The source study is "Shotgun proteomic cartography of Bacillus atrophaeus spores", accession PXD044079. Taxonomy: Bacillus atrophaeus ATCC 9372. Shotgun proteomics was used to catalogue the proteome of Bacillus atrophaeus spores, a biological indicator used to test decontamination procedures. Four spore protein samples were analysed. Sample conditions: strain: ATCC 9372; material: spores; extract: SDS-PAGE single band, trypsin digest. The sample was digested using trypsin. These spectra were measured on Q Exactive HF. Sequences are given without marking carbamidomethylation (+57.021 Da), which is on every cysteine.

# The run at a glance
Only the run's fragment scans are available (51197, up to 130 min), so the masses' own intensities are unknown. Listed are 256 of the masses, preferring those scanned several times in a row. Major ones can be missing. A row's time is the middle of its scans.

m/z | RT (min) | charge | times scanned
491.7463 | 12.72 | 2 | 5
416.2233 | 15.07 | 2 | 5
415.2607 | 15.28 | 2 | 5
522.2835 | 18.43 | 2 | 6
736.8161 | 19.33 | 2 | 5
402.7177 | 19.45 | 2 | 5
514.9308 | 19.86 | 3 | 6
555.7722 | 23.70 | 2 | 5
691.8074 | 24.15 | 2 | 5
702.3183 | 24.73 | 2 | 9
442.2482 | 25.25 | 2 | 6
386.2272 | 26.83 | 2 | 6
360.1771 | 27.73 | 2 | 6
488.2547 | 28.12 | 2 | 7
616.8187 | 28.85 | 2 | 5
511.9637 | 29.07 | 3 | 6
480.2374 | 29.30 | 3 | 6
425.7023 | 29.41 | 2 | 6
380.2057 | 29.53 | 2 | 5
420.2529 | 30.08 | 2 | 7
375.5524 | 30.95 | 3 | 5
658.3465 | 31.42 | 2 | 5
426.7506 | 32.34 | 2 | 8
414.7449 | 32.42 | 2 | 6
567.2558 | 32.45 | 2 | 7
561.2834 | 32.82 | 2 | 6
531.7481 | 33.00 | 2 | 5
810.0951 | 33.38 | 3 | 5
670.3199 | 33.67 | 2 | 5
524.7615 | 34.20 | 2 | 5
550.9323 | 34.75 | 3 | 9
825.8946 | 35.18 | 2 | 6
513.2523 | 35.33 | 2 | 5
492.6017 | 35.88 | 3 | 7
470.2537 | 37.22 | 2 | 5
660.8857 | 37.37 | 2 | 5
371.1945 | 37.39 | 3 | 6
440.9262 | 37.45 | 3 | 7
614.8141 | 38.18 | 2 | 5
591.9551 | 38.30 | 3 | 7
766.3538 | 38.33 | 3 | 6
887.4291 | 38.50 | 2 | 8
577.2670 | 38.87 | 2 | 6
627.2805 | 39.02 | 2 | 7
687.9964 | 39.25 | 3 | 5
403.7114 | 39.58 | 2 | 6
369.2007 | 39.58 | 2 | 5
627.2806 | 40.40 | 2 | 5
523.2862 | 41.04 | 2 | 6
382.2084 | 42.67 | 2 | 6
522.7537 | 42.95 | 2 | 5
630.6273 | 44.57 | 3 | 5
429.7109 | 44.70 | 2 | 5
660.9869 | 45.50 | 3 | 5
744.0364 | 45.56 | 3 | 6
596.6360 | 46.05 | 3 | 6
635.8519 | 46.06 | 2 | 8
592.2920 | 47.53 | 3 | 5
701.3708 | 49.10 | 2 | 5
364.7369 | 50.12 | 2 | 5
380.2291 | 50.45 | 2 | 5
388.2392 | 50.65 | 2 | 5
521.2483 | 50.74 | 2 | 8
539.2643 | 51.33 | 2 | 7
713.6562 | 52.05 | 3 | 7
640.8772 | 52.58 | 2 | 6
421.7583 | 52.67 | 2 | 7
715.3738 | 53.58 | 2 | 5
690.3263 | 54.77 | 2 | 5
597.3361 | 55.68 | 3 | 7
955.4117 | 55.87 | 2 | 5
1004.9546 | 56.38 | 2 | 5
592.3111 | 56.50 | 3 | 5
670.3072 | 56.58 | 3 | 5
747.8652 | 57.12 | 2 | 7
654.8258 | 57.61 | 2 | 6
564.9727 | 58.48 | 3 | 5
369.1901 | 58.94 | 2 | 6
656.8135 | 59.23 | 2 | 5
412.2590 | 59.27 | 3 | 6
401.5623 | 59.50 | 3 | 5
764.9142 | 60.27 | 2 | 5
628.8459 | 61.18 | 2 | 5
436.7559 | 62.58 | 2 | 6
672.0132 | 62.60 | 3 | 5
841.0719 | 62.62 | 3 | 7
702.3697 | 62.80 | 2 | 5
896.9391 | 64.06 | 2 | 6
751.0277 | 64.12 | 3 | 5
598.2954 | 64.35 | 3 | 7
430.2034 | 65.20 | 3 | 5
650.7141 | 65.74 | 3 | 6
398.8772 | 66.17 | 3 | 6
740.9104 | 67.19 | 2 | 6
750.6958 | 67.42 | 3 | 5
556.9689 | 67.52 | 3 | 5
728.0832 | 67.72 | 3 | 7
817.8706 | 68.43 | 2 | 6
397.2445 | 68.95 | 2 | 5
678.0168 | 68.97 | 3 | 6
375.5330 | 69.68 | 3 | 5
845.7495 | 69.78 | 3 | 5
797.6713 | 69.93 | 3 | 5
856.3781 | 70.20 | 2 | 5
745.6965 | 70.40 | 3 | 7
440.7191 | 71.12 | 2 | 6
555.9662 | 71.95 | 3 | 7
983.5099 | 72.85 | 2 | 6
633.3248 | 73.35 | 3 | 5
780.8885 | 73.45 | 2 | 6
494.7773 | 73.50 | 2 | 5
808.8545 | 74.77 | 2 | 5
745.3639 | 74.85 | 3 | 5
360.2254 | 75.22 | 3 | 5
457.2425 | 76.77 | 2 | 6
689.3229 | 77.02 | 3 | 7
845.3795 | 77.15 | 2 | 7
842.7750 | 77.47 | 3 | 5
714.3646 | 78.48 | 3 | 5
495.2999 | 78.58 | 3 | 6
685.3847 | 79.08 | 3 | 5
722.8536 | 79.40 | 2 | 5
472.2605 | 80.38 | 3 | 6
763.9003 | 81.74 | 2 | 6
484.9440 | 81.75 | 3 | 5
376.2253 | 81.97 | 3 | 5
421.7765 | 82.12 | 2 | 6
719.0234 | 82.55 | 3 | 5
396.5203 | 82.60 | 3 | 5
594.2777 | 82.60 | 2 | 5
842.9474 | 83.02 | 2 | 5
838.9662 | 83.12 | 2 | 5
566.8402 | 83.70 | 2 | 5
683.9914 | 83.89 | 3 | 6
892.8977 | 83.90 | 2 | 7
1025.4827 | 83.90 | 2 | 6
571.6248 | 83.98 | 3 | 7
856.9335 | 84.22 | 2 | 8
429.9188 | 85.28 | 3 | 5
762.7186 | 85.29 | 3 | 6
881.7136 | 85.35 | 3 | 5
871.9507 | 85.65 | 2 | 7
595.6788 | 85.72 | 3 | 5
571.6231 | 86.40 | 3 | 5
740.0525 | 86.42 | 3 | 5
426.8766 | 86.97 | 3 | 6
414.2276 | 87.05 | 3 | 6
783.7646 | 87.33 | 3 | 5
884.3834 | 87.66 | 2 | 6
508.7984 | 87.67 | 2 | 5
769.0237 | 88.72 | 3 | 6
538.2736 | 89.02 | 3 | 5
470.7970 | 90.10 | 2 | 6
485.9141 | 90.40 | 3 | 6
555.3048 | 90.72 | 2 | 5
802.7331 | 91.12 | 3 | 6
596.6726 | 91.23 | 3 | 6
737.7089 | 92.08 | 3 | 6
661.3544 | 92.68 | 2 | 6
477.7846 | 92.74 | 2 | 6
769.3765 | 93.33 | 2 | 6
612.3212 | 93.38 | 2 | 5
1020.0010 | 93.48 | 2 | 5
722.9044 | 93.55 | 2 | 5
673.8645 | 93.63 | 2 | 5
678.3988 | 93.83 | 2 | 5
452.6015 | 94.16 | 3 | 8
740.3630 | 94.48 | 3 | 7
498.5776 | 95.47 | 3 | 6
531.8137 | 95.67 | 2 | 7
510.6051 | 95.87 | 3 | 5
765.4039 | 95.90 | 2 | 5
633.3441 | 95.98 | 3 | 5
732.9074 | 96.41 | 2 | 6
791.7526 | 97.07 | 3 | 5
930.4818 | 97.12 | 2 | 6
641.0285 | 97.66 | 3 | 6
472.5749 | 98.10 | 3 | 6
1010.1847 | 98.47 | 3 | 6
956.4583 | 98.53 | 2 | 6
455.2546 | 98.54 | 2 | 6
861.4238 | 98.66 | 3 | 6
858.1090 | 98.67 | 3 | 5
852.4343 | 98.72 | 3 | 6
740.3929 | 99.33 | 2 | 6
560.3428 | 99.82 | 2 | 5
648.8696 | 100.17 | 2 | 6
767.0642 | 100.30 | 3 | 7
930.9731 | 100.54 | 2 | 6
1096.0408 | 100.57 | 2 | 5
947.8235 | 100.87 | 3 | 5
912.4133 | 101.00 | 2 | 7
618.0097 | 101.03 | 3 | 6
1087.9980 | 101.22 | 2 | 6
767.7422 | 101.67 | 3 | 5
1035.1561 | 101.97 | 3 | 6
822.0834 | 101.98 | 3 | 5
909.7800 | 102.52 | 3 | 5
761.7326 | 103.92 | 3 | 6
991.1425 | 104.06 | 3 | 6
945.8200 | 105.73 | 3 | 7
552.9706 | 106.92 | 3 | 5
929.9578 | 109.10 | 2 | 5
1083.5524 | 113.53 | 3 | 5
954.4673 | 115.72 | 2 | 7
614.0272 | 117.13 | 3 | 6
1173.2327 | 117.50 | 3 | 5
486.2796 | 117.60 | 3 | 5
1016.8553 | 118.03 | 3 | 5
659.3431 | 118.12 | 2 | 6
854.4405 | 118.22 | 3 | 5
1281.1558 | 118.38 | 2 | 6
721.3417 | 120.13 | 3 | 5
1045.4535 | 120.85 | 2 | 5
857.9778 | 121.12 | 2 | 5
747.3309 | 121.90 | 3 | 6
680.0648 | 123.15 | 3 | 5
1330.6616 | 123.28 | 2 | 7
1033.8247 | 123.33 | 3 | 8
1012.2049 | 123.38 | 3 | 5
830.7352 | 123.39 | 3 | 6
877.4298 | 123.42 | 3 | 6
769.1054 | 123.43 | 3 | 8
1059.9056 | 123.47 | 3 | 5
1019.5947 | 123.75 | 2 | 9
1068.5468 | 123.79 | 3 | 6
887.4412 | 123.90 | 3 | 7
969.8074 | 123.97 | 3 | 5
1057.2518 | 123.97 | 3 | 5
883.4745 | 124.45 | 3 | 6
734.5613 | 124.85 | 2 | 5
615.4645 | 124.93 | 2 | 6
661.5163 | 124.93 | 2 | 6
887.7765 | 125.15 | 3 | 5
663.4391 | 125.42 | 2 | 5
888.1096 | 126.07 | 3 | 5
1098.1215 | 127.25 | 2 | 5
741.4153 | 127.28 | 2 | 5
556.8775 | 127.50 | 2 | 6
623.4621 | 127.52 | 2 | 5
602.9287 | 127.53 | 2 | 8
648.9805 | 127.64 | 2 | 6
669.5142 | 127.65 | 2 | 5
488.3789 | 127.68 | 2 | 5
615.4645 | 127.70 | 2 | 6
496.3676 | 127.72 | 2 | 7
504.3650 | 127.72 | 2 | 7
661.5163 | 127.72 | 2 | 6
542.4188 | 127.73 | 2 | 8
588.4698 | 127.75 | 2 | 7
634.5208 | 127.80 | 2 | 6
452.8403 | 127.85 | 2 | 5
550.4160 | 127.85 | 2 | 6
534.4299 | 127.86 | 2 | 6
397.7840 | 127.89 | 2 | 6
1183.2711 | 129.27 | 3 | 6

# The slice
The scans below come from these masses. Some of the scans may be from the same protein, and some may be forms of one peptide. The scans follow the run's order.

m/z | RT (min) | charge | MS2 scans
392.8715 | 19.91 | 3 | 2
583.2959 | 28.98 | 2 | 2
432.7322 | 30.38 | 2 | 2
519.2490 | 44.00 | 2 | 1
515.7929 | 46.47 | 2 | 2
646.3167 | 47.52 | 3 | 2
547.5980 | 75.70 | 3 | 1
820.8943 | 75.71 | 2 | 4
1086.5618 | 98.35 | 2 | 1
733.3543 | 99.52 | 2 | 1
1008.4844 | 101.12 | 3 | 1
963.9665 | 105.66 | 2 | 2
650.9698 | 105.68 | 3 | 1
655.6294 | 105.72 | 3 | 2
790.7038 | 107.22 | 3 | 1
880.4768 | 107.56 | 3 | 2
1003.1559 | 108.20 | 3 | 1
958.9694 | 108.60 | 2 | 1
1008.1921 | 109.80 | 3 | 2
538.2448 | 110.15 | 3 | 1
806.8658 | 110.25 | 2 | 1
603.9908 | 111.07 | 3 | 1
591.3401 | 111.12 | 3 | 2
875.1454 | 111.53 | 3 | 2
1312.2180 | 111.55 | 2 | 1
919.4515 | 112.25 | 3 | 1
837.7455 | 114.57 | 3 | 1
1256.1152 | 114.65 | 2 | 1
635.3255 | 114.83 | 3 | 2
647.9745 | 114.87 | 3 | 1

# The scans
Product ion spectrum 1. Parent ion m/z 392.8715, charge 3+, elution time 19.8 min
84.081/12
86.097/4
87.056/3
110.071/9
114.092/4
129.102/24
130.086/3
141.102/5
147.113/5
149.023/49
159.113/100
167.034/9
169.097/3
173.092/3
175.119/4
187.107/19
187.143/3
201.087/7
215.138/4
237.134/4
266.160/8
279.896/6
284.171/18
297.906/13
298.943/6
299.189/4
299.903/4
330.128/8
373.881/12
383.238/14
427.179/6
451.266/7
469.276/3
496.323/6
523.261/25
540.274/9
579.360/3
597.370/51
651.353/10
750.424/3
Fragment matches: {"84.08": "imm(K-NH3)", "141.10": "a2", "169.10": "b2", "175.12": "y1", "427.18": "b4", "523.26": "y4", "540.27": "y9 2+", "651.35": "y5", "750.42": "y6"}
Putative peptide: PAEEVKGYQR (good, 90%)

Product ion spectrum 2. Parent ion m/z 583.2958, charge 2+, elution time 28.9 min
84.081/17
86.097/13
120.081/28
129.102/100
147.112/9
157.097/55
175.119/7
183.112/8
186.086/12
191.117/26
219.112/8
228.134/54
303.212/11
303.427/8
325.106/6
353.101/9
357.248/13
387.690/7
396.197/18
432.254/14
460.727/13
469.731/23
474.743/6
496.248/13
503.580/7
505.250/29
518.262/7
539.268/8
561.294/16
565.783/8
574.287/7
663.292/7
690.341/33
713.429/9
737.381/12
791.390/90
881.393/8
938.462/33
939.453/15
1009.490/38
Fragment matches: {"84.08": "imm(K-NH3)", "120.08": "imm(F)", "129.10": "a2", "147.11": "y1", "157.10": "b2", "191.12": "int(AF-CO)", "219.11": "int(AF)", "228.13": "b3", "303.21": "y2", "387.69": "y6-NH3 2+", "396.20": "y6 2+", "432.25": "y3", "460.73": "y7-H2O 2+", "469.73": "y7 2+", "496.25": "y8-H2O 2+", "505.25": "y8 2+", "561.29": "y4", "574.29": "parent-H2O 2+", "690.34": "y5", "791.39": "y6", "938.46": "y7", "1009.49": "y8"}
Putative peptide: GVAFTEEERK (firm, 99%)

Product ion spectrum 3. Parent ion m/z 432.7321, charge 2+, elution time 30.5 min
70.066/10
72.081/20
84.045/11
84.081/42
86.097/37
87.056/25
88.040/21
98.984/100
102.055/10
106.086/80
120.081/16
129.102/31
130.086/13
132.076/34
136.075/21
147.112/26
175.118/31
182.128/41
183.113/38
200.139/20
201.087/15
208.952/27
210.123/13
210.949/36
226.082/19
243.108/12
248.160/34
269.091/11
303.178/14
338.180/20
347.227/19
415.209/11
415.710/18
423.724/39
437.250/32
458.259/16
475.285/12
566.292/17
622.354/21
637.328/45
Fragment matches: {"72.08": "imm(V)", "84.05": "imm(Q-NH3)", "84.08": "imm(K-NH3)", "87.06": "a1", "120.08": "imm(F)", "129.10": "y1-H2O", "130.09": "y1-NH3", "147.11": "y1", "226.08": "b2-NH3", "243.11": "b2", "248.16": "y2", "347.23": "y3", "423.72": "parent-H2O 2+", "458.26": "y4-NH3", "475.29": "y4", "622.35": "y5"}
Putative peptide: NQFQVTK (firm, 99%)

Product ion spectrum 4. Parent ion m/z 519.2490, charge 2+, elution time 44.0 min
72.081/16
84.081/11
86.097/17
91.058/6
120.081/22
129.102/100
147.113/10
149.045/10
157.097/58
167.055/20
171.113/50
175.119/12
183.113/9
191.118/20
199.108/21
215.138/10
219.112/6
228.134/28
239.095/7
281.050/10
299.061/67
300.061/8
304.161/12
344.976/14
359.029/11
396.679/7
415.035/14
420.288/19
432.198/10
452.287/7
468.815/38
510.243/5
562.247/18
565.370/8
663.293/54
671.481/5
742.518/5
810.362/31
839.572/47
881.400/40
Against scan 2, the neutral mass is about 128.09 Da lighter. Recurring here: that scan's b2 and b3. Shifted by that mass: scan 2's y2 to 175.12 (y1 here), y3 to 304.16 (y2 here), y5 to 562.25 (y4 here), y6 to 663.29 (y5 here), y7 to 810.36 (y6 here).
Fragment matches: {"72.08": "imm(V)", "120.08": "imm(F)", "129.10": "a2", "157.10": "b2", "171.11": "int(VA)", "175.12": "y1", "191.12": "int(AF-CO)", "219.11": "int(AF)", "228.13": "b3", "304.16": "y2", "396.68": "y6-H2O 2+", "432.20": "y7-H2O 2+", "510.24": "parent-H2O 2+", "562.25": "y4", "663.29": "y5", "810.36": "y6", "881.40": "y7"}
Putative peptide: GVAFTEEER (firm, 99%)

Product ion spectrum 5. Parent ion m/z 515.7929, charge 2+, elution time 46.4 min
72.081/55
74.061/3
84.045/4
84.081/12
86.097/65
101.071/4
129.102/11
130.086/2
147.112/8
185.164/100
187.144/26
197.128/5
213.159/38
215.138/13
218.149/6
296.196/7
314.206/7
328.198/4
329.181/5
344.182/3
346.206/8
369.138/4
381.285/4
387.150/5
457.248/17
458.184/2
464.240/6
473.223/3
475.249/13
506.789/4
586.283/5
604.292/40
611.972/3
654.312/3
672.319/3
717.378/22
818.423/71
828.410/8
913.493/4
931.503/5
Fragment matches: {"72.08": "imm(V)", "74.06": "imm(T)", "84.05": "imm(E-H2O)", "84.08": "imm(K-NH3)", "86.10": "imm(L/I)", "101.07": "imm(Q)", "129.10": "y1-H2O", "130.09": "y1-NH3", "147.11": "y1", "185.16": "a2", "187.14": "int(LT-CO)", "197.13": "int(LT-H2O)", "213.16": "b2", "215.14": "int(LT)", "218.15": "y2", "296.20": "b3-H2O", "314.21": "b3", "328.20": "y3-H2O", "329.18": "y3-NH3", "344.18": "int(TIE)", "346.21": "y3", "369.14": "int(EEQ-H2O)", "387.15": "int(EEQ)", "458.18": "int(EEQA)", "473.22": "int(TIEE)", "475.25": "y4", "506.79": "parent-H2O 2+", "586.28": "y5-H2O", "604.29": "y5", "717.38": "y6", "818.42": "y7", "913.49": "y8-H2O", "931.50": "y8"}
Putative peptide: VLTIEEQAK (firm, 99%)

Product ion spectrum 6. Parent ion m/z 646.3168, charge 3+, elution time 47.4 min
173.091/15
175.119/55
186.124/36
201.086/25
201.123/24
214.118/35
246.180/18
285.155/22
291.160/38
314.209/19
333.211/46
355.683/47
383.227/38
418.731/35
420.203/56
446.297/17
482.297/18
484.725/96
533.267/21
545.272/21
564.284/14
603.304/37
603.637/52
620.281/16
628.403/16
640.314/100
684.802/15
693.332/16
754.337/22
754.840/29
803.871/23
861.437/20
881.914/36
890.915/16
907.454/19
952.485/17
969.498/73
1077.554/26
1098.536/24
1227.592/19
Fragment matches: {"173.09": "a2", "175.12": "y1", "201.09": "b2", "291.16": "y4 2+", "355.68": "y5 2+", "418.73": "b8-H2O 2+", "420.20": "y6 2+", "484.73": "y7 2+", "564.28": "y4-NH3", "603.30": "y15 3+", "603.64": "y15 3+ 13C", "620.28": "y10 2+", "640.31": "parent-H2O 3+", "684.80": "y11 2+", "693.33": "y5-NH3", "754.34": "y12-NH3 2+", "754.84": "y12-NH3 2+ 13C", "803.87": "b14 2+", "881.91": "b15 2+", "952.49": "b9-NH3", "969.50": "b9", "1098.54": "b10", "1227.59": "b11"}
Putative peptide: EALVREGVDEEESYRR (firm, 99%)

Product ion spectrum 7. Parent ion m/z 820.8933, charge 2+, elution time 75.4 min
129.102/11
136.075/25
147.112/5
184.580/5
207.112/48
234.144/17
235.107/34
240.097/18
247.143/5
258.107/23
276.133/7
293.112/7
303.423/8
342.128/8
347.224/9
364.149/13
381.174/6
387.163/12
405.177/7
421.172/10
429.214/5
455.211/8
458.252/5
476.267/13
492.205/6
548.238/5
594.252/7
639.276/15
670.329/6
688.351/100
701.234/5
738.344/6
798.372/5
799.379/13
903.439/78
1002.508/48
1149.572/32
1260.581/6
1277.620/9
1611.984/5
Fragment matches: {"129.10": "y1-H2O", "136.08": "imm(Y)", "147.11": "y1", "207.11": "a2", "234.14": "y2", "235.11": "b2", "240.10": "int(EQ-H2O)", "247.14": "int(FV)", "258.11": "int(EQ)", "276.13": "int(QF)", "293.11": "int(YE)", "342.13": "int(PDE)", "347.22": "y3", "364.15": "b3", "387.16": "int(EQF-H2O)", "405.18": "int(EQF)", "421.17": "int(YEQ)", "455.21": "int(PDEL)", "458.25": "y4-H2O", "476.27": "y4", "492.21": "b4", "639.28": "b5", "670.33": "y6-H2O", "688.35": "y6", "738.34": "b6", "799.38": "y7-NH3", "903.44": "y8", "1002.51": "y9", "1149.57": "y10", "1277.62": "y11"}
Putative peptide: AYEQFVSQPDELSK (firm, 99%)

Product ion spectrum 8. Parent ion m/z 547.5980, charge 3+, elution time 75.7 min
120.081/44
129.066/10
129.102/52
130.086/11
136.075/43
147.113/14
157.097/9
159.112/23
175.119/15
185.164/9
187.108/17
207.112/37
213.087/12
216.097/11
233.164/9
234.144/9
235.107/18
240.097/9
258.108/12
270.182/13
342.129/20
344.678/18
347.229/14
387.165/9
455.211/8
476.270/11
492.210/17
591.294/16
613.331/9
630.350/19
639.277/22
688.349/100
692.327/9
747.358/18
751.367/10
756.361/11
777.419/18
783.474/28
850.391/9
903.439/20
The same neutral mass as scan 7, in a different charge state and at about the same time. The peaks in common include scan 7's b4, b5, y1, y2, y3, y4, y6 and y8.
Fragment matches: {"120.08": "imm(F)", "129.10": "y1-H2O", "130.09": "y1-NH3", "136.08": "imm(Y)", "147.11": "y1", "159.11": "int(VS-CO)", "187.11": "int(VS)", "207.11": "a2", "213.09": "int(PD)", "216.10": "int(SQ)", "234.14": "y2", "235.11": "b2", "240.10": "int(EQ-H2O)", "258.11": "int(EQ)", "342.13": "int(PDE)", "344.68": "y6 2+", "347.23": "y3", "455.21": "int(PDEL)", "476.27": "y4", "492.21": "b4", "591.29": "y5", "639.28": "b5", "688.35": "y6", "903.44": "y8"}
Putative peptide: AYEQFVSQPDELSK (firm, 99%)

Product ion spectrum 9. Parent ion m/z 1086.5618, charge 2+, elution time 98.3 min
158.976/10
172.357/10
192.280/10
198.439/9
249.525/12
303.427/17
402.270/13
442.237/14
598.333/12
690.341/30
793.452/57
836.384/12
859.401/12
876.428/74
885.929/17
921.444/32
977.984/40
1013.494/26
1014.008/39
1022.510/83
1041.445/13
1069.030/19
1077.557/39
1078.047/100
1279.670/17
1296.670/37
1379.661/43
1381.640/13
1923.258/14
Fragment matches: {"402.27": "y4", "442.24": "b4", "598.33": "b5", "690.34": "b11 2+", "793.45": "y7", "836.38": "b13 2+", "859.40": "b7-NH3", "876.43": "b7", "885.93": "b14 2+", "921.44": "b15 2+", "977.98": "b16 2+", "1013.49": "b17 2+", "1077.56": "parent-H2O 2+", "1078.05": "parent-NH3 2+", "1279.67": "y11-NH3", "1296.67": "y11", "1379.66": "b11"}
Putative peptide: VRGERYDQFIDEYVALAK (firm, 99%)

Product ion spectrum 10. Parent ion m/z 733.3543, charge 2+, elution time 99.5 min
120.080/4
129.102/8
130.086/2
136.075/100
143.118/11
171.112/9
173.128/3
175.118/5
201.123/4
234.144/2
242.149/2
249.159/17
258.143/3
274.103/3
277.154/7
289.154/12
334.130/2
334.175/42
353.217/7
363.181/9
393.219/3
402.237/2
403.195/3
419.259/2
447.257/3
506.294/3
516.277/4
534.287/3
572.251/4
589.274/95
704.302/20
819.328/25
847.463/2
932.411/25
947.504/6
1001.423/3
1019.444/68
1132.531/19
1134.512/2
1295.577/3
Fragment matches: {"136.08": "imm(Y)", "143.12": "a2", "171.11": "b2", "173.13": "int(LS-CO)", "175.12": "y1", "201.12": "int(LS)", "249.16": "int(LY-CO)", "277.15": "int(LY)", "334.18": "b3", "363.18": "y3", "447.26": "b4", "506.29": "a5", "516.28": "b5-H2O", "534.29": "b5", "572.25": "y5-NH3", "589.27": "y5", "704.30": "y6", "819.33": "y7", "932.41": "y8", "1019.44": "y9", "1132.53": "y10"}
Putative peptide: GLYLSIDDPEGMR (firm, 99%)

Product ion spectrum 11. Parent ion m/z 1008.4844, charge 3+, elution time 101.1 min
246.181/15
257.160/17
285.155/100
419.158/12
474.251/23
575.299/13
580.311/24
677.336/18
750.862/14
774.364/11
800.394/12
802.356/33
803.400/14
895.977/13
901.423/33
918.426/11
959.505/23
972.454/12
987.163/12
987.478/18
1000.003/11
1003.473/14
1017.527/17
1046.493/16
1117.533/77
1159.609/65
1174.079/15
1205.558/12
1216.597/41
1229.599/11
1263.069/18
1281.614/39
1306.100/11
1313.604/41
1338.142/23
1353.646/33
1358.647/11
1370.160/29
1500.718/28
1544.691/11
Fragment matches: {"246.18": "y2", "257.16": "a3", "285.16": "b3", "575.30": "y5", "580.31": "y10 2+", "959.51": "y16 2+", "972.45": "b17-H2O 2+", "1159.61": "y10", "1205.56": "y20 2+", "1263.07": "y21 2+", "1313.60": "y22 2+", "1338.14": "y23-CH4SO 2+", "1370.16": "y23 2+"}
Putative peptide: NGLLTDDM(+15.99)DDLRDFQVPYARPAEEVK (good, 90%)

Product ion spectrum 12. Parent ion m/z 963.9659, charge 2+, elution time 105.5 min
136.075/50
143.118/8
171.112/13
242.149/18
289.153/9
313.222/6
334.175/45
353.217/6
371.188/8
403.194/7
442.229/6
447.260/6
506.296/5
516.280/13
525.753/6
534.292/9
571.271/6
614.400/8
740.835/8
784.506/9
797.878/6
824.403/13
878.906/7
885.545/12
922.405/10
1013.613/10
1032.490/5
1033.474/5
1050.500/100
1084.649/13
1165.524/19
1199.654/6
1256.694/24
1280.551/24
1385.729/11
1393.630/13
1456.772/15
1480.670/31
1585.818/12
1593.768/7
Relative to scan 10, the neutral mass is about 461.22 Da heavier. The peaks in common include that scan's b2, b3, b4 and b5. Shifted by that mass: scan 10's y3 to 824.40 (y7 here), y5 to 1050.50 (y9 here), y6 to 1165.52 (y10 here), y7 to 1280.55 (y11 here), y8 to 1393.63 (y12 here).
Fragment matches: {"136.08": "imm(Y)", "143.12": "a2", "171.11": "b2", "334.18": "b3", "447.26": "b4", "506.30": "a5", "516.28": "b5-H2O", "525.75": "y9 2+", "534.29": "b5", "740.84": "y13 2+", "824.40": "y7", "878.91": "y15 2+", "1032.49": "y9-H2O", "1033.47": "y9-NH3", "1050.50": "y9", "1165.52": "y10", "1280.55": "y11", "1393.63": "y12", "1480.67": "y13", "1593.77": "y14"}
Putative peptide: GLYLSIDDPEGMRDAFK (firm, 99%)
Probably mixed in: VAAVEAEGDAQTGINIVLR, 2+, precursor 963.52. Ions: b3 242.15, y5 614.40, y7 784.51, y8 885.55, y9 1013.61, y10 1084.65, y12 1256.69, y13 1385.73, y14 1456.77, y15 1585.82

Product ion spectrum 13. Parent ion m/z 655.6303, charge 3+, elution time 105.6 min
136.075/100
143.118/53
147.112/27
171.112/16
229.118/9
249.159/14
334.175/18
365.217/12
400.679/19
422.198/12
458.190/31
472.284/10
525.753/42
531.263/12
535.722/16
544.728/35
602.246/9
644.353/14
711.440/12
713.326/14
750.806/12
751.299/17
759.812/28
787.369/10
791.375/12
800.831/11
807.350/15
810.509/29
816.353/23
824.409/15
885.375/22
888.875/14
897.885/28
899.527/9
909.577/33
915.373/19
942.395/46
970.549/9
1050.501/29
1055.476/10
Fragment matches: {"136.08": "imm(Y)", "143.12": "a2", "147.11": "y1", "171.11": "b2", "334.18": "b3", "365.22": "y3", "525.75": "y9 2+", "750.81": "y13-H2O 2+", "751.30": "y13-NH3 2+", "759.81": "y13 2+", "800.83": "b14 2+", "807.35": "y14-H2O 2+", "816.35": "y14 2+", "824.41": "y7", "888.88": "y15-H2O 2+", "897.89": "y15 2+", "915.37": "b8", "1050.50": "y9"}
Putative peptide: GLYLSIDDPEGMRDAFK and a calcium ion in place of two protons (+37.947 Da), position not fixed by the fragments (tentative, 40%)

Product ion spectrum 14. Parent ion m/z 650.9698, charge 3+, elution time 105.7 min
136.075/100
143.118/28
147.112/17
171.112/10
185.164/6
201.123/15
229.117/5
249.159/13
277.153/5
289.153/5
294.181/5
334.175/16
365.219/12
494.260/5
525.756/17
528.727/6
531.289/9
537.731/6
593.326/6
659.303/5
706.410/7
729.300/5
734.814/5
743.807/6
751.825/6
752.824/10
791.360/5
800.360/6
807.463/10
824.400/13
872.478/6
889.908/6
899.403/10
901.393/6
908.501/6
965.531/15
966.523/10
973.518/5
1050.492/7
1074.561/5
Against scan 12, this peptide measures about 23.97 Da heavier. The peaks in common include scan 12's b2, b3, y7, y9 and y9 2+. Shifted by that mass, divided by the ion's charge: that scan's y13 2+ to 752.82.
Fragment matches: {"136.08": "imm(Y)", "143.12": "a2", "147.11": "y1", "171.11": "b2", "201.12": "int(LS)", "229.12": "int(ID)", "277.15": "y2-NH3", "294.18": "y2", "334.18": "b3", "365.22": "y3", "525.76": "y9 2+", "743.81": "y13-H2O 2+", "752.82": "y13 2+", "800.36": "y14-H2O 2+", "824.40": "y7", "901.39": "b8", "1050.49": "y9"}
Putative peptide: GLYLSIDDPEGMRDAFK, carrying an aluminium ion in place of three protons (+23.958 Da) at an undetermined site (good, 90%)

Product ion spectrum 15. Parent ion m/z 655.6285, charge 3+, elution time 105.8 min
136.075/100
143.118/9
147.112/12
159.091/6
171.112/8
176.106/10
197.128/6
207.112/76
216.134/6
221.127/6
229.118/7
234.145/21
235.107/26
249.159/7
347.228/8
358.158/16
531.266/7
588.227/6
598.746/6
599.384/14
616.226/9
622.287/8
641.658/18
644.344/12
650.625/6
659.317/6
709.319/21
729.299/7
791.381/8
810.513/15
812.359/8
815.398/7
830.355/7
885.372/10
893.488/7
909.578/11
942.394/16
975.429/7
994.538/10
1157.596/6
Fragment matches: no assignments
Putative peptide: unknown

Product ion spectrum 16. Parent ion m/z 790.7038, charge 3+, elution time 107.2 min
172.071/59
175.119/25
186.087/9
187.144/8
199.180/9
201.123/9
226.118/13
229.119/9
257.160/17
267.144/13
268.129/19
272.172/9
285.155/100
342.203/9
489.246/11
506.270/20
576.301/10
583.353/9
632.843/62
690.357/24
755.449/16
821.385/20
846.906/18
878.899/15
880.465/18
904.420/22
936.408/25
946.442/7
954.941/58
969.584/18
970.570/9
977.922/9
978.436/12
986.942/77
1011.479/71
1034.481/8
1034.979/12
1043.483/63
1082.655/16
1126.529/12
Against scan 11, this peptide measures about 653.34 Da lighter. Recurring here: scan 11's b3. Moved by the same mass, divided by the ion's charge: scan 11's y10 to 506.27 (y4 here), y16 2+ to 632.84 (y10 2+ here), y20 2+ to 878.90 (y14 2+ here), y21 2+ to 936.41 (y15 2+ here), y22 2+ to 986.94 (y16 2+ here).
Fragment matches: {"172.07": "b2", "175.12": "y1", "201.12": "int(DL-CO)", "229.12": "int(DL)", "257.16": "a3", "267.14": "b3-H2O", "268.13": "b3-NH3", "285.16": "b3", "489.25": "y4-NH3", "506.27": "y4", "576.30": "y9 2+", "632.84": "y10 2+", "690.36": "y11 2+", "821.39": "y13 2+", "846.91": "y14-CH4SO 2+", "878.90": "y14 2+", "880.47": "y7", "904.42": "y15-CH4SO 2+", "936.41": "y15 2+", "954.94": "y16-CH4SO 2+", "977.92": "y16-H2O 2+", "986.94": "y16 2+", "1011.48": "y17-CH4SO 2+", "1034.48": "y17-H2O 2+", "1034.98": "y17-H2O 2+ 13C", "1043.48": "y17 2+"}
Putative peptide: NGLLTDDM(+15.99)DDLRDFQVPYAR (firm, 99%)

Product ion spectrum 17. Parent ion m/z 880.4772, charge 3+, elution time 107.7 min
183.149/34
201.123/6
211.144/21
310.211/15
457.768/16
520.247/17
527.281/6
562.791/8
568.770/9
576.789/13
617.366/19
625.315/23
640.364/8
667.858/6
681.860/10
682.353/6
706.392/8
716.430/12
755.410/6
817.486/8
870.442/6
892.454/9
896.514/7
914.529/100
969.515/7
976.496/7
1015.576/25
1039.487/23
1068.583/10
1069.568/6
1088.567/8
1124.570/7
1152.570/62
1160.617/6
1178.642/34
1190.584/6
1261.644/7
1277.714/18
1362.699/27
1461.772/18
Fragment matches: {"183.15": "int(LP-CO)", "201.12": "int(TV)", "211.14": "int(LP)", "310.21": "int(PIV)", "457.77": "y9 2+", "520.25": "b9 2+", "527.28": "int(PTVGTA)", "576.79": "b10 2+", "617.37": "y6", "625.32": "b11 2+", "681.86": "b12 2+", "706.39": "b6", "716.43": "y7", "817.49": "y8", "892.45": "b8", "896.51": "y9-H2O", "914.53": "y9", "1015.58": "y10", "1039.49": "b9", "1088.57": "b10-CH4SO", "1124.57": "a10", "1152.57": "b10", "1178.64": "y11", "1277.71": "y12", "1362.70": "b12", "1461.77": "b13"}
Putative peptide: LLNDHLGEM(+15.99)LPIVYTPTVGTAIQK (firm, 99%)

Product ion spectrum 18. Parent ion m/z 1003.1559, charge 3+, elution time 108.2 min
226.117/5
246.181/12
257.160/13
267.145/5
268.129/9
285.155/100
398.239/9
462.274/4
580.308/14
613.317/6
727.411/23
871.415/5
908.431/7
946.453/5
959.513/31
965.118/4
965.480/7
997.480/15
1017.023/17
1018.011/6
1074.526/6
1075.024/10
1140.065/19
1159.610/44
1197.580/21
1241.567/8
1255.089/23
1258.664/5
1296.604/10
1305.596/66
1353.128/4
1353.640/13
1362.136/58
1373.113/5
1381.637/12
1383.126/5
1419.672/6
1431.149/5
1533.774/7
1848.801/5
Against scan 11, the neutral mass is about 15.99 Da lighter. Recurring here: that scan's b3, y2, y10, y10 2+ and y16 2+. Shifted by that mass, divided by the ion's charge: that scan's y20 2+ to 1197.58, y21 2+ to 1255.09, y22 2+ to 1305.60.
Fragment matches: {"246.18": "y2", "257.16": "a3", "267.15": "b3-H2O", "268.13": "b3-NH3", "285.16": "b3", "398.24": "b4", "580.31": "y10 2+", "908.43": "y23 3+", "959.51": "y16 2+", "997.48": "parent-NH3 3+", "1017.02": "y17 2+", "1074.53": "y18 2+", "1075.02": "y18 2+ 13C", "1140.07": "y19 2+", "1159.61": "y10", "1197.58": "y20 2+", "1255.09": "y21 2+", "1258.66": "y11", "1296.60": "y22-H2O 2+", "1305.60": "y22 2+", "1353.13": "y23-H2O 2+", "1353.64": "y23-NH3 2+", "1362.14": "y23 2+", "1373.11": "b24-NH3 2+", "1381.64": "b24 2+", "1431.15": "b25 2+"}
Putative peptide: NGLLTDDMDDLRDFQVPYARPAEEVK (good, 90%)

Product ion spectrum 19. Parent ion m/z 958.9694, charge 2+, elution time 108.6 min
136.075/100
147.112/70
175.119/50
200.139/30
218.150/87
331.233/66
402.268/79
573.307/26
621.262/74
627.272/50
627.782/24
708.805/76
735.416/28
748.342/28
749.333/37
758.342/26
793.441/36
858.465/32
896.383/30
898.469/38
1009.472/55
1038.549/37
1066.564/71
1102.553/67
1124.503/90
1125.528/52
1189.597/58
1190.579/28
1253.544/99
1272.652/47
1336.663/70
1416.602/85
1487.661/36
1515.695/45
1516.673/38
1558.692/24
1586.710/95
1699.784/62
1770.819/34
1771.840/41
Against scan 9, this peptide measures about 255.18 Da lighter. The peaks in common include scan 9's y4 and y7. Moved by the same mass, divided by the ion's charge: scan 9's b13 2+ to 708.81 (b11 2+ here), b14 2+ to 758.34 (b12 2+ here).
Fragment matches: {"136.08": "imm(Y)", "147.11": "y1", "200.14": "y2-H2O", "218.15": "y2", "331.23": "y3", "402.27": "y4", "621.26": "b5", "627.27": "b10 2+", "708.81": "b11 2+", "749.33": "b6", "758.34": "b12 2+", "793.44": "y7", "896.38": "b7", "1009.47": "b8", "1124.50": "b9", "1253.54": "b10", "1416.60": "b11", "1515.70": "b12", "1586.71": "b13", "1699.78": "b14", "1770.82": "b15"}
Putative peptide: GERYDQFIDEYVALAK (firm, 99%)

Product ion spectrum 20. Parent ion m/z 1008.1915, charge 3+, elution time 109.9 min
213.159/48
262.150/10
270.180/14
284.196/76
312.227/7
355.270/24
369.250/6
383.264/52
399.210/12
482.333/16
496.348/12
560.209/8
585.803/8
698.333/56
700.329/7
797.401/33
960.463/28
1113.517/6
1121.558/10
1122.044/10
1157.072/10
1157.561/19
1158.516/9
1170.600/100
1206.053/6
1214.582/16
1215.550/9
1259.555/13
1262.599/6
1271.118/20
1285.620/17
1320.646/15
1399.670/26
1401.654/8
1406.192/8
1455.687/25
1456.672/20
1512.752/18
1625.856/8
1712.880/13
Fragment matches: {"213.16": "b2", "262.15": "y2", "270.18": "int(AVV)", "284.20": "b3", "312.23": "int(VVL)", "355.27": "a4", "383.26": "b4", "399.21": "y3", "482.33": "b5", "585.80": "y10 2+", "698.33": "y6", "797.40": "y7", "960.46": "y8", "1157.07": "y21 2+", "1170.60": "y10", "1206.05": "y22-NH3 2+", "1214.58": "y22 2+", "1262.60": "y23-NH3 2+", "1271.12": "y23 2+", "1285.62": "y11", "1320.65": "y24 2+", "1399.67": "y12", "1512.75": "y13", "1712.88": "y15"}
Putative peptide: VLAVVLDAGTNQESLLNDPLYVGNQHSR (firm, 99%)

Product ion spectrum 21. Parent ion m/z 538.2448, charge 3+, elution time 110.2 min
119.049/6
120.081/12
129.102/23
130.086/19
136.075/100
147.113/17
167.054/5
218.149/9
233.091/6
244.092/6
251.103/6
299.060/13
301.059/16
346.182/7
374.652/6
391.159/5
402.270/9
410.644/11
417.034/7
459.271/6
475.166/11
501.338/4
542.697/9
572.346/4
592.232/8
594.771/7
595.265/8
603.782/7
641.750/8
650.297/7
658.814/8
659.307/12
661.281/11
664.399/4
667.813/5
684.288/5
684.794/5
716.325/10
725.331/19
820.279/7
Relative to scan 19, the neutral mass is about 304.21 Da lighter. The peaks in common include scan 19's y1, y2 and y4. Shifted by that mass: scan 19's b9 to 820.28 (b6 here).
Fragment matches: {"120.08": "imm(F)", "129.10": "y1-H2O", "130.09": "y1-NH3", "136.08": "imm(Y)", "147.11": "y1", "218.15": "y2", "244.09": "int(DQ)", "251.10": "a2", "391.16": "int(DQF)", "402.27": "y4", "501.34": "y5", "603.78": "y10 2+", "658.81": "y11-H2O 2+", "659.31": "y11-NH3 2+", "664.40": "y6", "667.81": "y11 2+", "716.33": "y12-H2O 2+", "725.33": "y12 2+", "820.28": "b6"}
Putative peptide: YDQFIDEYVALAK plus a calcium ion in place of two protons (+37.947 Da), site not determined (good, 90%)

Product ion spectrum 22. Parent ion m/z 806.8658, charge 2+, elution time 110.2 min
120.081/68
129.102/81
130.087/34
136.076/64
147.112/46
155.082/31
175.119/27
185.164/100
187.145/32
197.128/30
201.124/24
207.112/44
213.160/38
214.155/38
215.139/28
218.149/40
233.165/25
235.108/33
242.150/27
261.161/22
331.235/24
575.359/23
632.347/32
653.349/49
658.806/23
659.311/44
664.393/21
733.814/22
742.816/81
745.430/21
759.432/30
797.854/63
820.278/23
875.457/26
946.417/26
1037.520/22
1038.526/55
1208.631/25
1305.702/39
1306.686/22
Fragment matches: {"120.08": "imm(F)", "129.10": "y1-H2O", "130.09": "y1-NH3", "136.08": "imm(Y)", "147.11": "y1", "201.12": "y2-NH3", "218.15": "y2", "331.24": "y3", "658.81": "y11-H2O 2+", "659.31": "y11-NH3 2+", "797.85": "parent-H2O 2+", "946.42": "y8"}
Putative peptide: YDQFIDEYVALAK, carrying a calcium ion in place of two protons (+37.947 Da) at an undetermined site (tentative, 40%)

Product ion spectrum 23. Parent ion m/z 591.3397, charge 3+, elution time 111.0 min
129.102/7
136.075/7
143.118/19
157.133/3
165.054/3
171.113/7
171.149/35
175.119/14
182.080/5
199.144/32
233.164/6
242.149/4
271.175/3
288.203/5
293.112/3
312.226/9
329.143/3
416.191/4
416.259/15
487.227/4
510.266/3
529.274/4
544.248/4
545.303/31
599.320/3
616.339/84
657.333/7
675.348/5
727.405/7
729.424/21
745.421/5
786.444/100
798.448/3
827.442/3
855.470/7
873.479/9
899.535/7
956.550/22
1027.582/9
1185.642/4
Fragment matches: {"143.12": "int(GI-CO)", "171.11": "int(GI)", "171.15": "a2", "175.12": "y1", "199.14": "b2", "242.15": "int(QL)", "271.18": "y2-NH3", "288.20": "y2", "312.23": "b3", "329.14": "int(AEQ)", "416.26": "y3", "545.30": "y4", "616.34": "y5", "727.41": "b8-H2O", "729.42": "y6", "745.42": "b8", "786.44": "y7", "798.45": "b9-H2O", "855.47": "b10-H2O", "873.48": "b10", "899.54": "y8", "956.55": "y9", "1027.58": "y10"}
Putative peptide: VVIFGAGTAGIGIAEQLR (firm, 99%)

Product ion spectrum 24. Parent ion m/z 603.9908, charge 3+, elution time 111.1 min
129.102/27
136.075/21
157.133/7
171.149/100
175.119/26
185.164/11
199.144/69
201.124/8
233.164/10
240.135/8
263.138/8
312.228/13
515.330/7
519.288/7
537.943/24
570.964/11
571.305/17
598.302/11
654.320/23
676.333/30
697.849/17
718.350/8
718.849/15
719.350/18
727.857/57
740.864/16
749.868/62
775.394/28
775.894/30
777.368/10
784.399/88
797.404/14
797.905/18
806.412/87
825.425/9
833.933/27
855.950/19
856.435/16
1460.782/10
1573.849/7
Fragment matches: {"171.15": "a2", "175.12": "y1", "199.14": "b2", "312.23": "b3", "537.94": "y16 3+", "570.96": "y17 3+", "676.33": "y14 2+", "740.86": "y15-H2O 2+", "749.87": "y15 2+", "797.40": "y16-H2O 2+", "797.91": "y16-NH3 2+", "806.41": "y16 2+", "855.95": "y17 2+"}
Putative peptide: VVIFGAGTAGIGIAEQLR with a calcium ion in place of two protons (+37.947 Da) (unlocalised) (tentative, 40%)

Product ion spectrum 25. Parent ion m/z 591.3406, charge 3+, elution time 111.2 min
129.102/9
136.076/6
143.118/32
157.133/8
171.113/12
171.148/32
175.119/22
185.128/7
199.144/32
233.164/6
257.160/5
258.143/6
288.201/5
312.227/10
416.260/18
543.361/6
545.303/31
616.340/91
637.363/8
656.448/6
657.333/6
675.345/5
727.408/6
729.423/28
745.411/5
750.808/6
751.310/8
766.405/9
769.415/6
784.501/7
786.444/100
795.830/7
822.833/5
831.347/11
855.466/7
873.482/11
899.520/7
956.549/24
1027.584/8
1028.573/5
Same precursor as scan 23 and at about the same time. The peaks in common include scan 23's y3, y4, y5, y6, y7, y8, y9 and y10.
Fragment matches: {"143.12": "int(GI-CO)", "157.13": "int(IA-CO)", "171.11": "int(GI)", "171.15": "a2", "175.12": "y1", "185.13": "int(IA)", "199.14": "b2", "288.20": "y2", "312.23": "b3", "416.26": "y3", "545.30": "y4", "616.34": "y5", "727.41": "b8-H2O", "729.42": "y6", "769.42": "y7-NH3", "786.44": "y7", "855.47": "b10-H2O", "873.48": "b10", "899.52": "y8", "956.55": "y9", "1027.58": "y10"}
Putative peptide: VVIFGAGTAGIGIAEQLR (firm, 99%)

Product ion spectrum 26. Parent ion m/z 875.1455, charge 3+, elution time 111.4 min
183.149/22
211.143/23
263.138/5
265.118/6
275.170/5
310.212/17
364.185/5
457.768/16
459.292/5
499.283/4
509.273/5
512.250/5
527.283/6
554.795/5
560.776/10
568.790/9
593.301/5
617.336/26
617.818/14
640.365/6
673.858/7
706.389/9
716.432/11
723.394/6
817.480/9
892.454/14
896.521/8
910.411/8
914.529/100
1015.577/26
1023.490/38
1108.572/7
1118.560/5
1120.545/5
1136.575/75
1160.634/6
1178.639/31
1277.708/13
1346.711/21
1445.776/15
Relative to scan 17, the neutral mass is about 16.00 Da lighter. The peaks in common include that scan's b8, y7, y8, y9, y9 2+, y10, y11 and y12. Shifted by that mass, divided by the ion's charge: that scan's b9 to 1023.49, b9 2+ to 512.25, b10 to 1136.58, b10 2+ to 568.79, b12 to 1346.71.
Fragment matches: {"183.15": "int(LP-CO)", "211.14": "int(LP)", "263.14": "int(VY)", "265.12": "int(YT)", "275.17": "y2", "310.21": "int(PIV)", "364.19": "int(VYT)", "457.77": "y9 2+", "459.29": "y4", "499.28": "y10-H2O 2+", "512.25": "b9 2+", "527.28": "int(PTVGTA)", "568.79": "b10 2+", "593.30": "b5", "673.86": "b12 2+", "706.39": "b6", "716.43": "y7", "723.39": "b13 2+", "817.48": "y8", "892.45": "b8", "896.52": "y9-H2O", "914.53": "y9", "1015.58": "y10", "1023.49": "b9", "1118.56": "b10-H2O", "1136.58": "b10", "1160.63": "y11-H2O", "1178.64": "y11", "1277.71": "y12", "1346.71": "b12", "1445.78": "b13"}
Putative peptide: LLNDHLGEMLPIVYTPTVGTAIQK (firm, 99%)

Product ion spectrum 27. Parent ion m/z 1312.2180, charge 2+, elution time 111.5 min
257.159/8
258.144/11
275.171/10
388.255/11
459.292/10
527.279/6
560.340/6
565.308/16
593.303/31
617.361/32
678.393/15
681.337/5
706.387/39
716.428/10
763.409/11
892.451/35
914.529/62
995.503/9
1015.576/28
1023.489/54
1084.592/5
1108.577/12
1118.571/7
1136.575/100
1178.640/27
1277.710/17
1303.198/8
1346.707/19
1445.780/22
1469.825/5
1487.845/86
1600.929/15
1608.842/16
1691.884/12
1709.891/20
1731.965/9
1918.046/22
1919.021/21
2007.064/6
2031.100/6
Same neutral mass as scan 26, at another charge and at about the same time. Recurring here: that scan's b13, y2, y4, y7, y9, y10, y11 and y12.
Fragment matches: {"257.16": "y2-H2O", "258.14": "y2-NH3", "275.17": "y2", "388.26": "y3", "459.29": "y4", "527.28": "int(PTVGTA)", "560.34": "y5", "565.31": "a5", "593.30": "b5", "617.36": "y6", "678.39": "a6", "706.39": "b6", "716.43": "y7", "763.41": "b7", "892.45": "b8", "914.53": "y9", "995.50": "a9", "1015.58": "y10", "1023.49": "b9", "1084.59": "y20 2+", "1108.58": "a10", "1136.58": "b10", "1178.64": "y11", "1277.71": "y12", "1303.20": "parent-H2O 2+", "1346.71": "b12", "1445.78": "b13", "1469.83": "y14-H2O", "1487.85": "y14", "1600.93": "y15", "1608.84": "b14", "1691.88": "b15-H2O", "1709.89": "b15", "1731.97": "y16", "1918.05": "y18", "2007.06": "b18", "2031.10": "y19"}
Putative peptide: LLNDHLGEMLPIVYTPTVGTAIQK (firm, 99%)

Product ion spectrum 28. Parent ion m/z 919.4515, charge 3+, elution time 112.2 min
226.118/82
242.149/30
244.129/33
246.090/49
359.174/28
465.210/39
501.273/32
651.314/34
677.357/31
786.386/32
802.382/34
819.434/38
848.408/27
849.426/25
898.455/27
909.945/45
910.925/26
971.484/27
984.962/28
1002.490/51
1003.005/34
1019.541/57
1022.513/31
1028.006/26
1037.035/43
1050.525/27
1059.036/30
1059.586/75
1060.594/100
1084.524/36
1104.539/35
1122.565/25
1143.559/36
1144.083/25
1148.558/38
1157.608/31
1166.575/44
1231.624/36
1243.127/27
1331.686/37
Fragment matches: {"226.12": "b2-H2O", "242.15": "int(AAV)", "244.13": "b2", "465.21": "y4", "501.27": "y10-H2O 2+", "677.36": "y6", "819.43": "y8", "1019.54": "y10"}
Putative peptide: DKICTFNDDIQGTGAVSLAAVLSCAK at M+2 (speculative, 25%); alternatively DKICTFN(+0.98)DDIQGTGAVSLAAVLSCAK at M+1 (speculative, 20%); alternatively DKICTFNDDIQ(+0.98)GTGAVSLAAVLSCAK at M+1 (speculative, 10%)

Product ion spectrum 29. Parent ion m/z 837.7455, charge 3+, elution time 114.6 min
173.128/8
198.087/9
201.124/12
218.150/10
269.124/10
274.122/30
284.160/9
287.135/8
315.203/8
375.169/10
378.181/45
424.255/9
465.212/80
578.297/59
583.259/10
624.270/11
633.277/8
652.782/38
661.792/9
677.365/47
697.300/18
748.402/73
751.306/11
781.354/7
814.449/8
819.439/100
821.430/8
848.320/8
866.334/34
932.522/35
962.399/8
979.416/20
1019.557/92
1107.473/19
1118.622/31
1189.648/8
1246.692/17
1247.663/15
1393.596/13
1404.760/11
Fragment matches: {"201.12": "y2-NH3", "218.15": "y2", "269.12": "int(QGT-H2O)", "274.12": "b2", "287.14": "int(QGT)", "375.17": "b3", "378.18": "y3", "465.21": "y4", "578.30": "y5", "677.37": "y6", "748.40": "y7", "751.31": "b6", "814.45": "y17-H2O 2+", "819.44": "y8", "848.32": "b7-H2O", "866.33": "b7", "932.52": "y9", "962.40": "b8-NH3", "979.42": "b8", "1019.56": "y10", "1107.47": "b9", "1118.62": "y11", "1189.65": "y12", "1246.69": "y13", "1393.60": "b13", "1404.76": "y15"}
Putative peptide: ICTFNDDIQGTGAVSLAAVLSCAK (firm, 99%)

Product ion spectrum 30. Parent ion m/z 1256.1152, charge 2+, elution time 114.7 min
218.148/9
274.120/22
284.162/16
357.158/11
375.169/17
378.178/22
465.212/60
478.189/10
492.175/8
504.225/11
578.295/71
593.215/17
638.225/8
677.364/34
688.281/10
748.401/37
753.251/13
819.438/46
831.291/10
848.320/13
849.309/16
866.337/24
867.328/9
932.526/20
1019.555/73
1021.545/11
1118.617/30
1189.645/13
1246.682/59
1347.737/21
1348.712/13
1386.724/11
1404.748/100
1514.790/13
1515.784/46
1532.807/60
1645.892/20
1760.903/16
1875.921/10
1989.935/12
Same neutral mass as scan 29, at another charge and at about the same time. Recurring here: scan 29's y7, y8, y9, y10, y11, y12, y13 and y15.
Fragment matches: {"218.15": "y2", "274.12": "b2", "357.16": "b3-H2O", "375.17": "b3", "378.18": "y3", "465.21": "y4", "478.19": "int(TFND)", "492.18": "int(FNDD)", "504.23": "b4-H2O", "578.30": "y5", "677.36": "y6", "748.40": "y7", "819.44": "y8", "848.32": "b7-H2O", "849.31": "b7-NH3", "866.34": "b7", "932.53": "y9", "1019.56": "y10", "1118.62": "y11", "1189.65": "y12", "1246.68": "y13", "1347.74": "y14", "1386.72": "y15-H2O", "1404.75": "y15", "1514.79": "y16-H2O", "1515.78": "y16-NH3", "1532.81": "y16", "1645.89": "y17", "1760.90": "y18", "1875.92": "y19"}
Putative peptide: ICTFNDDIQGTGAVSLAAVLSCAK (firm, 99%)

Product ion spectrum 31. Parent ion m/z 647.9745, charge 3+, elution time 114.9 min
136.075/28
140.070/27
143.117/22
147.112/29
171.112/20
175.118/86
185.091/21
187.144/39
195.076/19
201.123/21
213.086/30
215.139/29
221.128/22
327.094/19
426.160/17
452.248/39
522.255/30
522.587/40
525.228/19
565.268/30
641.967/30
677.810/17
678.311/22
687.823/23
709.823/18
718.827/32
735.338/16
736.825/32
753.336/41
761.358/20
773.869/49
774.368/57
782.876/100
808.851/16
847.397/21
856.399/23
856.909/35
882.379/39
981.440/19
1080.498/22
Fragment matches: {"147.11": "y1", "213.09": "b2-H2O", "452.25": "y4", "522.26": "y13 3+", "522.59": "y13 3+ 13C", "641.97": "parent-H2O 3+", "677.81": "y11 2+", "678.31": "y11 2+ 13C", "736.83": "b12-H2O 2+", "773.87": "y13-H2O 2+", "774.37": "y13-NH3 2+", "782.88": "y13 2+", "847.40": "y14-H2O 2+", "856.40": "y14 2+"}
Putative peptide: ETFPIALLHWEDFGTK, carrying a calcium ion in place of two protons (+37.947 Da) at an undetermined site (tentative, 40%)

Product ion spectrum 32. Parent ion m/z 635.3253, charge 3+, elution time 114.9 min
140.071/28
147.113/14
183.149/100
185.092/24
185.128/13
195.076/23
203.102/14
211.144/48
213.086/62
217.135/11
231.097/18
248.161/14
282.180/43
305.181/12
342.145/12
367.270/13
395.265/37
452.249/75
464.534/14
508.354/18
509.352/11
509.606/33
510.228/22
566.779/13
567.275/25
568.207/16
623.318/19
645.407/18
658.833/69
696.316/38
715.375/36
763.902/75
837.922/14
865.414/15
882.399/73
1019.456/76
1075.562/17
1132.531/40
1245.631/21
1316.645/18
Fragment matches: {"147.11": "y1", "183.15": "int(PI-CO)", "185.13": "int(IA)", "203.10": "a2", "211.14": "int(PI)", "213.09": "b2-H2O", "231.10": "b2", "248.16": "y2", "282.18": "int(PIA)", "305.18": "y3", "395.27": "int(PIAL)", "452.25": "y4", "509.61": "y13 3+", "510.23": "y8 2+", "566.78": "y9 2+", "567.28": "y5", "623.32": "y10 2+", "645.41": "int(PIALLH)", "658.83": "y11 2+", "696.32": "y6", "715.38": "y12 2+", "763.90": "y13 2+", "882.40": "y7", "1019.46": "y8", "1132.53": "y9", "1245.63": "y10", "1316.65": "y11"}
Putative peptide: ETFPIALLHWEDFGTK (firm, 99%)

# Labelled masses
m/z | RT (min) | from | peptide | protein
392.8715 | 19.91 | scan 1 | PAEEVKGYQR | Malate dehydrogenase (A0ABM5M063)
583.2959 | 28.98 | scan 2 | GVAFTEEERK | Malate dehydrogenase (A0ABM5M063)
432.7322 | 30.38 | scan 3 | NQFQVTK | Malate dehydrogenase (A0ABM5M063)
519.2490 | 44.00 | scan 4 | GVAFTEEER | Malate dehydrogenase (A0ABM5M063)
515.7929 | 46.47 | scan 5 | VLTIEEQAK | Malate dehydrogenase (A0ABM5M063)
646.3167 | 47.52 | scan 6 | EALVREGVDEEESYRR | Malate dehydrogenase (A0ABM5M063)
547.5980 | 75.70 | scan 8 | AYEQFVSQPDELSK | Malate dehydrogenase (A0ABM5M063)
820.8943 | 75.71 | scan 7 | AYEQFVSQPDELSK | Malate dehydrogenase (A0ABM5M063)
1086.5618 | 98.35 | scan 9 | VRGERYDQFIDEYVALAK | Malate dehydrogenase (A0ABM5M063)
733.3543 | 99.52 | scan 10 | GLYLSIDDPEGMR | Malate dehydrogenase (A0ABM5M063)
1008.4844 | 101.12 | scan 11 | NGLLTDDM(+15.99)DDLRDFQVPYARPAEEVK | Malate dehydrogenase (A0ABM5M063)
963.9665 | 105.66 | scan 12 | GLYLSIDDPEGMRDAFK | Malate dehydrogenase (A0ABM5M063)
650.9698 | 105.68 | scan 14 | GLYLSIDDPEGMRDAFK and an aluminium ion in place of three protons (+23.958 Da), position not fixed by the fragments | Malate dehydrogenase (A0ABM5M063)
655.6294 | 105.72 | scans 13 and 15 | GLYLSIDDPEGMRDAFK plus a calcium ion in place of two protons (+37.947 Da), site not determined (only a guess) | Malate dehydrogenase (A0ABM5M063), if the peptide is right
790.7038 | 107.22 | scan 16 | NGLLTDDM(+15.99)DDLRDFQVPYAR | Malate dehydrogenase (A0ABM5M063)
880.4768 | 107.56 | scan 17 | LLNDHLGEM(+15.99)LPIVYTPTVGTAIQK | Malate dehydrogenase (A0ABM5M063)
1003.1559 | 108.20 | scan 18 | NGLLTDDMDDLRDFQVPYARPAEEVK | Malate dehydrogenase (A0ABM5M063)
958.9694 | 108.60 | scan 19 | GERYDQFIDEYVALAK | Malate dehydrogenase (A0ABM5M063)
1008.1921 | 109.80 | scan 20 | VLAVVLDAGTNQESLLNDPLYVGNQHSR | Malate dehydrogenase (A0ABM5M063)
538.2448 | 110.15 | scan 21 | YDQFIDEYVALAK and a calcium ion in place of two protons (+37.947 Da), position not fixed by the fragments | Malate dehydrogenase (A0ABM5M063)
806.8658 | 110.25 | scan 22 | YDQFIDEYVALAK + a calcium ion in place of two protons (+37.947 Da) (site open) (only a guess) | Malate dehydrogenase (A0ABM5M063), if the peptide is right
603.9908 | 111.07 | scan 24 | VVIFGAGTAGIGIAEQLR and a calcium ion in place of two protons (+37.947 Da), position not fixed by the fragments (only a guess) | Malate dehydrogenase (A0ABM5M063), if the peptide is right
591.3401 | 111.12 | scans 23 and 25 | VVIFGAGTAGIGIAEQLR | Malate dehydrogenase (A0ABM5M063)
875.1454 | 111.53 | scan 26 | LLNDHLGEMLPIVYTPTVGTAIQK | Malate dehydrogenase (A0ABM5M063)
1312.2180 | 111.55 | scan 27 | LLNDHLGEMLPIVYTPTVGTAIQK | Malate dehydrogenase (A0ABM5M063)
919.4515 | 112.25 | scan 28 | DKICTFNDDIQGTGAVSLAAVLSCAK at M+2 (only a guess) | Malate dehydrogenase (A0ABM5M063), if the peptide is right
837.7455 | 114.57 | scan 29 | ICTFNDDIQGTGAVSLAAVLSCAK | Malate dehydrogenase (A0ABM5M063)
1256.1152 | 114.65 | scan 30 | ICTFNDDIQGTGAVSLAAVLSCAK | Malate dehydrogenase (A0ABM5M063)
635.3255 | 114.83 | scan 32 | ETFPIALLHWEDFGTK | Malate dehydrogenase (A0ABM5M063)
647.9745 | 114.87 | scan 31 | ETFPIALLHWEDFGTK plus a calcium ion in place of two protons (+37.947 Da), site not determined (only a guess) | Malate dehydrogenase (A0ABM5M063), if the peptide is right

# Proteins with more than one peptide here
- Scans 1, 2, 3, 4, 5, 6, 7, 8, 9, 10, 11, 12, 14, 16, 17, 18, 19, 20, 21, 23, 25, 26, 27, 29, 30 and 32: 19 peptides of Malate dehydrogenase (BATR1942_12745, A0ABM5M063). These scans cover residues 2-8, 30-39, 51-59, 61-74, 92-115, 125-141, 193-254, 267-290, 301-334 and 341-370 of its 566 residues. Scans 13, 22, 24, 28 and 31 may belong here too.